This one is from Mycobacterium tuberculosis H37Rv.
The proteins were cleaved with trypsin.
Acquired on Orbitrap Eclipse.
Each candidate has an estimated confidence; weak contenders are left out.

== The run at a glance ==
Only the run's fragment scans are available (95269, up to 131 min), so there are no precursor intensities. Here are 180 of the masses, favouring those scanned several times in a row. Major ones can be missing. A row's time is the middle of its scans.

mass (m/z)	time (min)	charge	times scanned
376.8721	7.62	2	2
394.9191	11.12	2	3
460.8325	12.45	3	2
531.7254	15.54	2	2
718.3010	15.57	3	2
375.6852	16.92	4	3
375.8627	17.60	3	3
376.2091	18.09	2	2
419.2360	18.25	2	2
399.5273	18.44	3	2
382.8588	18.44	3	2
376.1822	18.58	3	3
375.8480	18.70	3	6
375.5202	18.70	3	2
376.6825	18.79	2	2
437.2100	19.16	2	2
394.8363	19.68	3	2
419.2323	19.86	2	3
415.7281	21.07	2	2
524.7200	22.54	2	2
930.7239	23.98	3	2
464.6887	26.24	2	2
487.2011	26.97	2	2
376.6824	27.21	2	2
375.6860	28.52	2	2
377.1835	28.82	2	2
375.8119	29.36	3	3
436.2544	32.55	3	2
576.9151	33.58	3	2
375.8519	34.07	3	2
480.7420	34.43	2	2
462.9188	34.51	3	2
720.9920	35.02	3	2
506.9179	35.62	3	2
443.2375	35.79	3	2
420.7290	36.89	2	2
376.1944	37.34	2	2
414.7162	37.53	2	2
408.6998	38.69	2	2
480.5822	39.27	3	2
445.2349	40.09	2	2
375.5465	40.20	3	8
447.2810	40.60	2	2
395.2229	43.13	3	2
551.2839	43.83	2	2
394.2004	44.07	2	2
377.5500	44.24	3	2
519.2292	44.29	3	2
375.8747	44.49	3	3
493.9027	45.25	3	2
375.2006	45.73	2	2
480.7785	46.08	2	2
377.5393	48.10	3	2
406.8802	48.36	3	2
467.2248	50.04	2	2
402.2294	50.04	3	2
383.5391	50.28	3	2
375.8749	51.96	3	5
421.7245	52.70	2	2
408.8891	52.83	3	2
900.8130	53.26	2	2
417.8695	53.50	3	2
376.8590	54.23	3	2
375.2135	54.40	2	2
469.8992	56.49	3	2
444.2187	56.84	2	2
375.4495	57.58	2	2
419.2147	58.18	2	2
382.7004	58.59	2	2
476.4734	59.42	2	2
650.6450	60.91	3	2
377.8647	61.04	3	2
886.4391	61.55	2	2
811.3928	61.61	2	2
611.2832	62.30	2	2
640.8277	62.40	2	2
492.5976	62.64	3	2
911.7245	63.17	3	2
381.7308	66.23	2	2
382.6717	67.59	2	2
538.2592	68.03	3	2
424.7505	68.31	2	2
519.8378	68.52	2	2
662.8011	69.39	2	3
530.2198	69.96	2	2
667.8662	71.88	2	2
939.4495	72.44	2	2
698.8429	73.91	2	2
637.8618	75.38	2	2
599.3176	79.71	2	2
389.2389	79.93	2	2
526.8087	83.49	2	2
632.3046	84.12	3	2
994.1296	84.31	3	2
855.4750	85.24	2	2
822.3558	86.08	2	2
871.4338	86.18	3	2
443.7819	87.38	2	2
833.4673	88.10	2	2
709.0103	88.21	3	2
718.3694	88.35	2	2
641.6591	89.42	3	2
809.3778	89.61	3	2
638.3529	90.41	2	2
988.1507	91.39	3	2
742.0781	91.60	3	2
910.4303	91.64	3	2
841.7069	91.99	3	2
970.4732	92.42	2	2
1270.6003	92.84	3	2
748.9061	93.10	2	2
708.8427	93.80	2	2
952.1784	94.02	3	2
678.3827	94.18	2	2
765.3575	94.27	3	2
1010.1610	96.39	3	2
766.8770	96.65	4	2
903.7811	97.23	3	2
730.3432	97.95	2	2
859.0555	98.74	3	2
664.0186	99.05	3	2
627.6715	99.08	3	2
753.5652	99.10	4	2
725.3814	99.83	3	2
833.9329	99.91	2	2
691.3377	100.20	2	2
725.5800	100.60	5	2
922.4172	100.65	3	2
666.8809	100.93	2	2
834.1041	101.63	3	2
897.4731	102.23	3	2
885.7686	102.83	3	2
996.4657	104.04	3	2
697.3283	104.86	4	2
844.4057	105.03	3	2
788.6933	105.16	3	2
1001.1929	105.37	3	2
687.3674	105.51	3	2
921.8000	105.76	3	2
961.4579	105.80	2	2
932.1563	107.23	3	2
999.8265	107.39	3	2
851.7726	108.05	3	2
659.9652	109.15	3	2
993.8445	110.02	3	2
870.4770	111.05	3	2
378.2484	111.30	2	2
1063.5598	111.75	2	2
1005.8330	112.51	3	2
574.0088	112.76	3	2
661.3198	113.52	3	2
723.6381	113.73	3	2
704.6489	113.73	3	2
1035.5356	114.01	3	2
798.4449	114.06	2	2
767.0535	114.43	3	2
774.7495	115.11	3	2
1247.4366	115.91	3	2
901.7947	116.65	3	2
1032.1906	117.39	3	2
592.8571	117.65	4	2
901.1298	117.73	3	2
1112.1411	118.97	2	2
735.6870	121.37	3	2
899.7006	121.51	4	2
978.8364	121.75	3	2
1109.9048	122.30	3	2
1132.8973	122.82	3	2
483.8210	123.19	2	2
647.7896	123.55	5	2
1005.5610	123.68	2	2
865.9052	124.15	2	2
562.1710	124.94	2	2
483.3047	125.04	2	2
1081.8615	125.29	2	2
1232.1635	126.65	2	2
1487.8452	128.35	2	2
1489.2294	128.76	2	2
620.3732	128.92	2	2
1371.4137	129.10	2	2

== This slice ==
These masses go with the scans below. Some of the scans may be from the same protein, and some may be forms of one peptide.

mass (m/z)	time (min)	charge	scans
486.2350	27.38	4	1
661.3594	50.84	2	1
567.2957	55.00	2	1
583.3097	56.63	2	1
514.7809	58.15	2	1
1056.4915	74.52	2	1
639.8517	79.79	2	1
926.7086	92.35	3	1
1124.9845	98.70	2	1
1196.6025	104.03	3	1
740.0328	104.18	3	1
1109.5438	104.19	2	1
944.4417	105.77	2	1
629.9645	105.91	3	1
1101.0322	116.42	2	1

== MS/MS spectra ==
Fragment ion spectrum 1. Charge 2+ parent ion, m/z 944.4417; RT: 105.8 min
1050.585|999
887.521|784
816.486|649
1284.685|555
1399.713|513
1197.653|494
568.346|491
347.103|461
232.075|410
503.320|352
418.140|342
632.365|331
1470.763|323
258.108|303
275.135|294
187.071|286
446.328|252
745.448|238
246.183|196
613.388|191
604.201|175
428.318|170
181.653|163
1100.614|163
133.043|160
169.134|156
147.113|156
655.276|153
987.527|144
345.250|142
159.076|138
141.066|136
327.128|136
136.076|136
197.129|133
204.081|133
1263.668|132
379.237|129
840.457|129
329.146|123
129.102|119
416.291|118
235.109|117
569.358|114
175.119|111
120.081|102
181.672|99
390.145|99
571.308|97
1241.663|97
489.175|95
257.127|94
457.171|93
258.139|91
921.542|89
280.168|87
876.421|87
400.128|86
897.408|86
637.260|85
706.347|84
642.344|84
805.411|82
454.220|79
Identified fragments: {"147.113": "y1", "246.183": "y2", "345.250": "y3", "416.291": "y4", "503.320": "y5", "632.365": "y6", "745.448": "y7", "816.486": "y8", "887.521": "y9", "1050.585": "y10", "1197.653": "y11", "1284.685": "y12", "1399.713": "y13", "1470.763": "y14", "187.071": "b2", "258.108": "b3", "418.140": "b4", "489.175": "b5", "604.201": "b6", "129.102": "y1-H2O", "400.128": "b4-H2O", "159.076": "a2", "390.145": "a4", "204.081": "internal AC[Carbamidomethyl]-CO", "232.075": "internal AC[Carbamidomethyl]", "235.109": "internal SF", "347.103": "internal C[Carbamidomethyl]AD", "120.081": "imm F", "133.043": "imm C(cam)", "136.076": "imm Y"}
Rank 1: GEAC[Carbamidomethyl]ADSFYAALESAVVK (confidence 99%)

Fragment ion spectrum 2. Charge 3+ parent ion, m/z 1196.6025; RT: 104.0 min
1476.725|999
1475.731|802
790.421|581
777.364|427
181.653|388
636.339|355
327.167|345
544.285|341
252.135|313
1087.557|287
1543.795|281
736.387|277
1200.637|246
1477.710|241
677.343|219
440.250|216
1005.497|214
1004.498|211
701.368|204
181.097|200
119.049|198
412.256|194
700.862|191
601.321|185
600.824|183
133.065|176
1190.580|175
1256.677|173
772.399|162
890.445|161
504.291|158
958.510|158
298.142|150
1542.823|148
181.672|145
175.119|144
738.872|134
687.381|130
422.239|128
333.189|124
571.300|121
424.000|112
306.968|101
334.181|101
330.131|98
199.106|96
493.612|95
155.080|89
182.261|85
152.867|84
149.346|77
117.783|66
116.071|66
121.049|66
Identified fragments: {"175.119": "y1", "333.189": "y3", "777.364": "y7", "890.445": "y8", "1004.498": "y9", "1190.580": "y11", "1475.731": "y14", "677.343": "b7", "790.421": "b8", "958.510": "b10", "1087.557": "b11", "544.285": "b11++", "1200.637": "b12", "600.824": "b12++", "636.339": "b13++", "700.862": "b14++", "736.387": "b15++", "772.399": "b8-H2O", "181.097": "internal PT-H2O", "199.106": "internal PT", "298.142": "internal PAE", "327.167": "internal PTAG", "440.250": "internal PTAGL", "504.291": "internal PGHVL", "601.321": "b12++ M+1", "701.368": "b14++ M+1", "1005.497": "y9 M+1", "1476.725": "y14 M+1"}
Rank 1: TGQPGHVLPAEIAEAAPTAGLMPTSSVNLGNWSASR (confidence 90%)

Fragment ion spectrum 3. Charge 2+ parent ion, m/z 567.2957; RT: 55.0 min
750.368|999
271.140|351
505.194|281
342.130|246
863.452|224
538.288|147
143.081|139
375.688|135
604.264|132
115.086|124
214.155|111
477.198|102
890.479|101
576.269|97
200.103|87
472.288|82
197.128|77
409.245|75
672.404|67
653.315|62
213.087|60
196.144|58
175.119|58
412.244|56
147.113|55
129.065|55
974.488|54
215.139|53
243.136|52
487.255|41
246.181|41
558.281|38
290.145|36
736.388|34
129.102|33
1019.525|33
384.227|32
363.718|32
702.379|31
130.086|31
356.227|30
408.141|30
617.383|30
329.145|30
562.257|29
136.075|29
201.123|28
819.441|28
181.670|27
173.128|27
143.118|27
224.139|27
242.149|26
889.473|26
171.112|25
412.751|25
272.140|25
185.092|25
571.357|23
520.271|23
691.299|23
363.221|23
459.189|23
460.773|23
Identified fragments: {"147.113": "y1", "246.181": "y2", "409.245": "y3", "538.288": "y4", "653.315": "y5", "750.368": "y6", "375.688": "y6++", "863.452": "y7", "143.081": "b2", "271.140": "b3", "384.227": "b4", "129.102": "y1-H2O", "130.086": "y1-NH3", "520.271": "y4-H2O", "974.488": "y8-NH3", "487.255": "y8-H2O++", "115.086": "a2", "356.227": "a4", "185.092": "internal PD-CO", "200.103": "internal AQ", "213.087": "internal PD", "214.155": "internal QI-CO", "242.149": "internal QI", "342.130": "internal PDE", "408.141": "internal DEY", "505.194": "internal PDEY", "604.264": "internal PDEYV", "136.075": "imm Y"}
Rank 1: AAQIPDEYVK (confidence 99%)

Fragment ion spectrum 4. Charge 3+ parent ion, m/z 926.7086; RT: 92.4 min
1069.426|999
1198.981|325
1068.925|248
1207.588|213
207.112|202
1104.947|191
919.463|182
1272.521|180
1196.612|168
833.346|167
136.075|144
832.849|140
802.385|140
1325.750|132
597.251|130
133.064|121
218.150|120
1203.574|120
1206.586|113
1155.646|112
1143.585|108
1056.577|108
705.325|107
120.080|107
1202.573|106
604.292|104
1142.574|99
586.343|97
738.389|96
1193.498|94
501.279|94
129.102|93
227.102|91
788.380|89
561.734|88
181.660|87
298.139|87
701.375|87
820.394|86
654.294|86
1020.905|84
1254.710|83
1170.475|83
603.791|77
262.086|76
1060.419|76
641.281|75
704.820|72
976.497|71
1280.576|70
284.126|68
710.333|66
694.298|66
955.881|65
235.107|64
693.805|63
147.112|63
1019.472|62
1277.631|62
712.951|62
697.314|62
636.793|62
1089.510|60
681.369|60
Identified fragments: none
Rank 1: unassigned

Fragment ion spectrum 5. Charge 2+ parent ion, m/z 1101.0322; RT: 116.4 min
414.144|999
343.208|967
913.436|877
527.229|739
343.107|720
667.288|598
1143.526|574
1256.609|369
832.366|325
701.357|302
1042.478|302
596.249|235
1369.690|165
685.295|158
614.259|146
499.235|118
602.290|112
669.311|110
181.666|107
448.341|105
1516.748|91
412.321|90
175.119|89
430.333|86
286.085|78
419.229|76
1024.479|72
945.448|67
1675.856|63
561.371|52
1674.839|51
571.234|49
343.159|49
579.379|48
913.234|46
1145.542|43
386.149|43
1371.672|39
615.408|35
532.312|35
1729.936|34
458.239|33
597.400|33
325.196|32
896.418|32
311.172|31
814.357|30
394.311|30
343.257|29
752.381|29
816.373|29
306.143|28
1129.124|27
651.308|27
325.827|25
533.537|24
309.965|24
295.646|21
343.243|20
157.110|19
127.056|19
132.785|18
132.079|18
Identified fragments: {"175.119": "y1", "343.208": "y3", "458.239": "y4", "602.290": "y6", "701.357": "y7", "913.436": "y9", "1042.478": "y10", "1143.526": "y11", "1256.609": "y12", "1369.690": "y13", "1674.839": "y16", "286.085": "b3", "343.107": "b4", "414.144": "b5", "527.229": "b6", "614.259": "b7", "685.295": "b8", "832.366": "b9", "945.448": "b10", "157.110": "y1-H2O", "325.196": "y3-H2O", "896.418": "y9-NH3", "596.249": "b7-H2O", "667.288": "b8-H2O", "814.357": "b9-H2O", "386.149": "a5", "499.235": "a6", "306.143": "internal SAF", "419.229": "internal ISAF", "571.234": "internal PDVGSD", "1675.856": "y16 M+1"}
Rank 1: C[Pyro-carbamidomethyl]AAGAISAFLLTEPDVGSDPAR (confidence 70%) / other (confidence 30%)

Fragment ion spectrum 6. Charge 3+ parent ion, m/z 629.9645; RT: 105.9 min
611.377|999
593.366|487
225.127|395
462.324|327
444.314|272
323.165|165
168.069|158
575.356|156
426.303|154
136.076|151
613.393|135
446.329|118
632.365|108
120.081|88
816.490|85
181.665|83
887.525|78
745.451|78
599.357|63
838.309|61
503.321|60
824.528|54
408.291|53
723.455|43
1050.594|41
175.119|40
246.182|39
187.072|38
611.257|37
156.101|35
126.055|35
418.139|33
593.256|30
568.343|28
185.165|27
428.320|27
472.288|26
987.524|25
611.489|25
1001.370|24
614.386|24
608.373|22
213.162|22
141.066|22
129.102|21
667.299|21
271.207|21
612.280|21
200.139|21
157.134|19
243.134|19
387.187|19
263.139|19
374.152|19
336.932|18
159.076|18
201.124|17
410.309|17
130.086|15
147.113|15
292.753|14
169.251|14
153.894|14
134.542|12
Same neutral mass as scan 1, in a different charge state and at about the same time. Recurring here: scan 1's y1, y2, y5, y6, y7, y8, y9 and y10.
Identified fragments: {"147.113": "y1", "246.182": "y2", "503.321": "y5", "632.365": "y6", "745.451": "y7", "816.490": "y8", "887.525": "y9", "1050.594": "y10", "187.072": "b2", "418.139": "b4", "838.309": "b8", "1001.370": "b9", "129.102": "y1-H2O", "130.086": "y1-NH3", "159.076": "a2", "120.081": "imm F", "136.076": "imm Y"}
Rank 1: GEAC[Carbamidomethyl]ADSFYAALESAVVK (confidence 99%)

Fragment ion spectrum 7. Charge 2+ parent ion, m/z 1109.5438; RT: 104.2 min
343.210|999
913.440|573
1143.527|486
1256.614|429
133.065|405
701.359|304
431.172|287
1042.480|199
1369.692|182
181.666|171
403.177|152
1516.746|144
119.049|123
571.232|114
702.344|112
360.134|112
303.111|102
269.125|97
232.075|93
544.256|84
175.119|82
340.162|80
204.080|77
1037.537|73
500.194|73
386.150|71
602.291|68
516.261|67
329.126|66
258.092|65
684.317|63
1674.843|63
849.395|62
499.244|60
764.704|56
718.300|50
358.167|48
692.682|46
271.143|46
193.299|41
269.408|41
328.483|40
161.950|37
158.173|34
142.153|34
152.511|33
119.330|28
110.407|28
Identified fragments: {"175.119": "y1", "343.210": "y3", "602.291": "y6", "701.359": "y7", "913.440": "y9", "1042.480": "y10", "1143.527": "y11", "1256.614": "y12", "1369.692": "y13", "1674.843": "y16", "232.075": "b2", "303.111": "b3", "360.134": "b4", "431.172": "b5", "544.256": "b6", "849.395": "b9", "684.317": "b8-H2O", "204.080": "a2", "403.177": "a5", "516.261": "a6", "271.143": "internal AAGA"}
Rank 1: C[Carbamidomethyl]AAGAISAFLLTEPDVGSDPAR (confidence 99%)

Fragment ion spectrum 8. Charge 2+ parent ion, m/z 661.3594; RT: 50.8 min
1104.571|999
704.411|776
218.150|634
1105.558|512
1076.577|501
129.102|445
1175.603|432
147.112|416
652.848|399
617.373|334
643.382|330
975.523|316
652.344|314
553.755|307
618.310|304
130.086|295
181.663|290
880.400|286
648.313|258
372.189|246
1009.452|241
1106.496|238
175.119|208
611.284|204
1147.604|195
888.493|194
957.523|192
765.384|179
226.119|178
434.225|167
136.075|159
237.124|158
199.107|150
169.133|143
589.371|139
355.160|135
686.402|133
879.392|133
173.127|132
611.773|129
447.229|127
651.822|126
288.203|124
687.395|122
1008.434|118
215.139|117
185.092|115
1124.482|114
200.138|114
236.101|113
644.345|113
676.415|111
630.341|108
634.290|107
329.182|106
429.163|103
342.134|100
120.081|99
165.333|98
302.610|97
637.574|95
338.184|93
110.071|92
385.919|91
Identified fragments: {"147.112": "y1", "218.150": "y2", "434.225": "y4", "618.310": "y6", "617.373": "b5", "704.411": "b6", "888.493": "b8", "975.523": "b9", "1104.571": "b10", "1175.603": "b11", "129.102": "y1-H2O", "130.086": "y1-NH3", "200.138": "y2-H2O", "329.182": "y3-H2O", "1147.604": "y11-H2O", "686.402": "b6-H2O", "957.523": "b9-H2O", "676.415": "a6", "1076.577": "a10", "652.344": "prec-H2O++", "652.848": "prec-NH3++", "185.092": "internal SP", "215.139": "internal LT", "120.081": "imm F"}
Rank 1: RFLTVSPSSEAK (confidence 99%)

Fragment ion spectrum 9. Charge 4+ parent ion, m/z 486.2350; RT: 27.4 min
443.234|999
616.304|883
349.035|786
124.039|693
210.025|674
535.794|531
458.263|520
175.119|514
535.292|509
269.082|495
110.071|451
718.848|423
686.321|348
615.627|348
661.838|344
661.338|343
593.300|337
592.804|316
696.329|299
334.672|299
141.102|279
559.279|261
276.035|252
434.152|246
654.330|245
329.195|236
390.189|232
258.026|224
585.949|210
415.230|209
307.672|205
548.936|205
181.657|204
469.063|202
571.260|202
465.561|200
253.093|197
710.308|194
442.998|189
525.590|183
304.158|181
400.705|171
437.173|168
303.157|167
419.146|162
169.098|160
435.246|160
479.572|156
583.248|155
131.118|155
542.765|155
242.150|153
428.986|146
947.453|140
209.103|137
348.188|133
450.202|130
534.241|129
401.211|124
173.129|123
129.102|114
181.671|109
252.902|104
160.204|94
Identified fragments: {"175.119": "y1", "329.195": "y3", "307.672": "y5++", "535.292": "y10++", "592.804": "y11++", "661.338": "y12++", "718.848": "y13++", "479.572": "y13+++", "548.936": "y15+++", "615.627": "y17+++", "169.098": "b2", "437.173": "b8++", "141.102": "a2", "110.071": "imm H", "535.794": "y10++ M+1", "661.838": "y12++ M+1"}
Rank 1: PAEAHDHDGAVVEREPGR (confidence 99%)

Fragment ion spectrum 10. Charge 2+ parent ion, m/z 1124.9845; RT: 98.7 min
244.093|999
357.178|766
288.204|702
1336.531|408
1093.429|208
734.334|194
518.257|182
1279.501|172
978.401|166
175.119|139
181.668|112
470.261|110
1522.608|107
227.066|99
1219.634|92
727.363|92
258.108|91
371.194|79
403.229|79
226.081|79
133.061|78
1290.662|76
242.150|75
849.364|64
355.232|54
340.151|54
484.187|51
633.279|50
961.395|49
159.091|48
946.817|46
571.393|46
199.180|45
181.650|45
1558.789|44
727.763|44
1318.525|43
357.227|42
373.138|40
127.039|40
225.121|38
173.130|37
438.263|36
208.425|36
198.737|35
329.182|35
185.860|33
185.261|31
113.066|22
Identified fragments: {"175.119": "y1", "288.204": "y2", "403.229": "y3", "518.257": "y4", "633.279": "y5", "734.334": "y6", "849.364": "y7", "978.401": "y8", "1093.429": "y9", "1279.501": "y10", "1336.531": "y11", "1522.608": "y12", "244.093": "b2", "357.178": "b3", "470.261": "b4", "727.363": "b6", "1318.525": "y11-H2O", "226.081": "b2-H2O", "227.066": "b2-NH3", "340.151": "b3-NH3", "329.182": "a3", "242.150": "internal QL", "258.108": "internal QE", "355.232": "internal QLI", "371.194": "internal IQE", "159.091": "imm W"}
Rank 1: DQLIQEWGWDEDTDDDIR (confidence 99%)

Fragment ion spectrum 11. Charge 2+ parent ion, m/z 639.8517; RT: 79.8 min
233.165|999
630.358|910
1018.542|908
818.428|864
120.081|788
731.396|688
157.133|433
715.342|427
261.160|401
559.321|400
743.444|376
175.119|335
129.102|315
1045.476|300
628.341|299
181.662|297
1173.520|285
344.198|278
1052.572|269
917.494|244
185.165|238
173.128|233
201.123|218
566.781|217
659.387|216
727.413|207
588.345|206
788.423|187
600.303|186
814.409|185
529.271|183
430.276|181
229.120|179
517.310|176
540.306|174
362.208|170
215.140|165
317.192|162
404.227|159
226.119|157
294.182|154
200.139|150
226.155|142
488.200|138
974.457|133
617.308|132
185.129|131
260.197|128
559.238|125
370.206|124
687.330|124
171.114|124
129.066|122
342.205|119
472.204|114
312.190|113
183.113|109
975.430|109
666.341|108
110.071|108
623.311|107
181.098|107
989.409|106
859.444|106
Identified fragments: {"260.197": "y2", "731.396": "y7", "818.428": "y8", "917.494": "y9", "1018.542": "y10", "261.160": "b2", "362.208": "b3", "344.198": "b3-H2O", "233.165": "a2", "472.204": "internal PSSEA", "600.303": "internal PSSEAK", "120.081": "imm F"}
Rank 1: FLTVSPSSEAKL (confidence 90%)
Looks chimeric with: RTEAAADVGADAEAAIAASR (3+), giving y1 175.119, y4 404.227, y5 517.310, b5 529.271, y6 588.345, y7 659.387, b7 715.342, y8 788.423, b8 814.409

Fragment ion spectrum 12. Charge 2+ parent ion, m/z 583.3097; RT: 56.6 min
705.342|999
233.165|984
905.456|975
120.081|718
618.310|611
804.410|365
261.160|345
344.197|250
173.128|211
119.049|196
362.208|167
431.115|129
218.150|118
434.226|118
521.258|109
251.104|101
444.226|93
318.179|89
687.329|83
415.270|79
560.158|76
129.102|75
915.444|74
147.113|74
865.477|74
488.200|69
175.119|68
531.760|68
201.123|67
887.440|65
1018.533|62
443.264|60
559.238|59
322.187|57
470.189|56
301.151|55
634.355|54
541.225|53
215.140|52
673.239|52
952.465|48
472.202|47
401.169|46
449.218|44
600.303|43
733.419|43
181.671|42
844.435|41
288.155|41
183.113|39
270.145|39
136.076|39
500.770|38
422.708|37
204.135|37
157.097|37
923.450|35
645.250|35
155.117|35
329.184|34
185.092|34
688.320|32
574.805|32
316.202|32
Compared with scan 11, the neutral mass is about 113.08 Da lighter. The peaks in common include that scan's b2 and b3. Shifted by that mass: that scan's y2 to 147.113 (y1 here), y7 to 618.310 (y6 here), y8 to 705.342 (y7 here), y9 to 804.410 (y8 here), y10 to 905.456 (y9 here).
Identified fragments: {"147.113": "y1", "218.150": "y2", "434.226": "y4", "521.258": "y5", "618.310": "y6", "705.342": "y7", "804.410": "y8", "905.456": "y9", "1018.533": "y10", "261.160": "b2", "362.208": "b3", "129.102": "y1-H2O", "201.123": "y2-NH3", "329.184": "y3-H2O", "600.303": "y6-H2O", "687.329": "y7-H2O", "688.320": "y7-NH3", "887.440": "y9-H2O", "444.226": "y9-H2O++", "500.770": "y10-H2O++", "344.197": "b3-H2O", "443.264": "b4-H2O", "233.165": "a2", "157.097": "internal SP-CO", "185.092": "internal SP", "215.140": "internal LT", "270.145": "internal TVS-H2O", "288.155": "internal TVS", "401.169": "internal PSSE", "472.202": "internal PSSEA", "120.081": "imm F"}
Rank 1: FLTVSPSSEAK (confidence 99%)

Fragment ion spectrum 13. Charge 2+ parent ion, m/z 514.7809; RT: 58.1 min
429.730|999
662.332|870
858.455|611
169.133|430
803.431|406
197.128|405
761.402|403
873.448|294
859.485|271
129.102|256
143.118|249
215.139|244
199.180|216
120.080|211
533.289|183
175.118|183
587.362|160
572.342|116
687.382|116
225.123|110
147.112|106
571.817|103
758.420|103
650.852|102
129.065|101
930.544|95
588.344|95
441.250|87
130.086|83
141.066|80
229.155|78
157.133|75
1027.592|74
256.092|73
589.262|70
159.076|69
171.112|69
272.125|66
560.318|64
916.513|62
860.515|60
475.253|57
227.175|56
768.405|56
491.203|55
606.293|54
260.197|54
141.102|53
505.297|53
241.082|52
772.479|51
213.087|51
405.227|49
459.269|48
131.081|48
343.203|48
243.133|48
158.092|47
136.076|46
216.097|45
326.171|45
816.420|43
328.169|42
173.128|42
Identified fragments: {"175.118": "y1", "405.227": "y3", "533.289": "y4", "662.332": "y5", "761.402": "y6", "858.455": "y7", "429.730": "y7++", "171.112": "b2", "158.092": "y1-NH3", "143.118": "a2", "326.171": "internal PVE"}
Rank 1: AVPVEQMVR (confidence 99%)

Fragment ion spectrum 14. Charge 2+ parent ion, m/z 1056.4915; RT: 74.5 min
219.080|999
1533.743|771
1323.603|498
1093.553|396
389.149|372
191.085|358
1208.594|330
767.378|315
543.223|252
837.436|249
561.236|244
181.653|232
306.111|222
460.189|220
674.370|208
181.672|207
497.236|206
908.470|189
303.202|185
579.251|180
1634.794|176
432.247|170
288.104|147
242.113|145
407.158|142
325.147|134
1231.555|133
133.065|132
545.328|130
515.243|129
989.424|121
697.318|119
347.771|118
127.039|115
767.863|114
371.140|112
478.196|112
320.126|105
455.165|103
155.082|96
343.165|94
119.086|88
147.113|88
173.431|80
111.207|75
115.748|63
Identified fragments: {"147.113": "y1", "303.202": "y3", "432.247": "y4", "545.328": "y5", "674.370": "y6", "837.436": "y7", "908.470": "y8", "1093.553": "y10", "1208.594": "y11", "1323.603": "y12", "1533.743": "y14", "767.378": "y14++", "1634.794": "y15", "219.080": "b2", "306.111": "b3", "407.158": "b4", "478.196": "b5", "579.251": "b6", "155.082": "b2-CH4SO", "242.113": "b3-CH4SO", "288.104": "b3-H2O", "389.149": "b4-H2O", "460.189": "b5-H2O", "515.243": "b6-CH4SO", "561.236": "b6-H2O", "191.085": "a2"}
Rank 1: M[Oxidation]ASTATPIDDGQAYELEGVK (confidence 99%)

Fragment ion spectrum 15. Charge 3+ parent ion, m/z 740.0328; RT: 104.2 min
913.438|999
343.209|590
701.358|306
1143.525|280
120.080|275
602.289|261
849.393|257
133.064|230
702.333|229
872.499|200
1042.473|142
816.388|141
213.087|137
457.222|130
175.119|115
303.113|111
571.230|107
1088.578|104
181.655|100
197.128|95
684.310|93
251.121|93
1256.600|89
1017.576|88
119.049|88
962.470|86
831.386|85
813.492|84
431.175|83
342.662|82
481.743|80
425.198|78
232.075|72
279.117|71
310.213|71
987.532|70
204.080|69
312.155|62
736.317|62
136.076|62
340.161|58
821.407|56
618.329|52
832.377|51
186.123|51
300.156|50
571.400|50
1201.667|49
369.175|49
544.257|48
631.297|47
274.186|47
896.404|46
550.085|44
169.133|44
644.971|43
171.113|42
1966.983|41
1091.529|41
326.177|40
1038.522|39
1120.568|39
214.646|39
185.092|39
Same neutral mass as scan 7, in a different charge state and at about the same time. Shared peaks include scan 7's y1, y3, y6, y7, y9, y10, y11 and y12.
Identified fragments: {"175.119": "y1", "343.209": "y3", "602.289": "y6", "701.358": "y7", "816.388": "y8", "913.438": "y9", "457.222": "y9++", "1042.473": "y10", "1143.525": "y11", "1256.600": "y12", "232.075": "b2", "303.113": "b3", "431.175": "b5", "544.257": "b6", "631.297": "b7", "702.333": "b8", "849.393": "b9", "962.470": "b10", "326.177": "y3-NH3", "896.404": "y9-NH3", "684.310": "b8-H2O", "831.386": "b9-H2O", "204.080": "a2", "185.092": "internal PD-CO", "213.087": "internal PD", "312.155": "internal PDV", "369.175": "internal PDVG", "120.080": "imm F"}
Rank 1: C[Carbamidomethyl]AAGAISAFLLTEPDVGSDPAR (confidence 99%)

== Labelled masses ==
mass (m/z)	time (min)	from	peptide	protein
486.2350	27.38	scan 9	PAEAHDHDGAVVEREPGR	hpf
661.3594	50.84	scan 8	RFLTVSPSSEAK	fadE10
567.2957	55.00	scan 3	AAQIPDEYVK	fadE10
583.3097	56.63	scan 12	FLTVSPSSEAK	fadE10
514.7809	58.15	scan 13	AVPVEQMVR	fadE10
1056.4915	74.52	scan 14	M[Oxidation]ASTATPIDDGQAYELEGVK	fadE10
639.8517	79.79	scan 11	FLTVSPSSEAKL	fadE10
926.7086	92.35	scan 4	unassigned	-
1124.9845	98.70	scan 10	DQLIQEWGWDEDTDDDIR	Rv2239c
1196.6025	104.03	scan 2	TGQPGHVLPAEIAEAAPTAGLMPTSSVNLGNWSASR	Rv2239c
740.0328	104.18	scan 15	C[Carbamidomethyl]AAGAISAFLLTEPDVGSDPAR	fadE10
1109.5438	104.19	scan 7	C[Carbamidomethyl]AAGAISAFLLTEPDVGSDPAR	fadE10
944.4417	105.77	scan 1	GEAC[Carbamidomethyl]ADSFYAALESAVVK	hpf
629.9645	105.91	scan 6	GEAC[Carbamidomethyl]ADSFYAALESAVVK	hpf
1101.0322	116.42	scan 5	C[Pyro-carbamidomethyl]AAGAISAFLLTEPDVGSDPAR (uncertain)	fadE10, if the peptide is right

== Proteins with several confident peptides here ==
- Scans 1, 6 and 9: 2 peptides of Ribosome hibernation promotion factor (hpf, O05886). These scans cover residues 87-104 and 146-163 of its 219 residues.
- Scans 2 and 10: 2 peptides of Uncharacterized protein Rv2239c (Rv2239c, P9WLG9). These scans cover residues 37-54 and 112-147 of its 158 residues.
- Scans 3, 7, 8, 11, 12, 13, 14 and 15: 7 peptides of Probable acyl-CoA dehydrogenase FadE10 (fadE10, P9WQF7). These scans cover residues 79-88, 160-201, 405-413 and 638-650 of its 650 residues. Scan 5 may belong here too.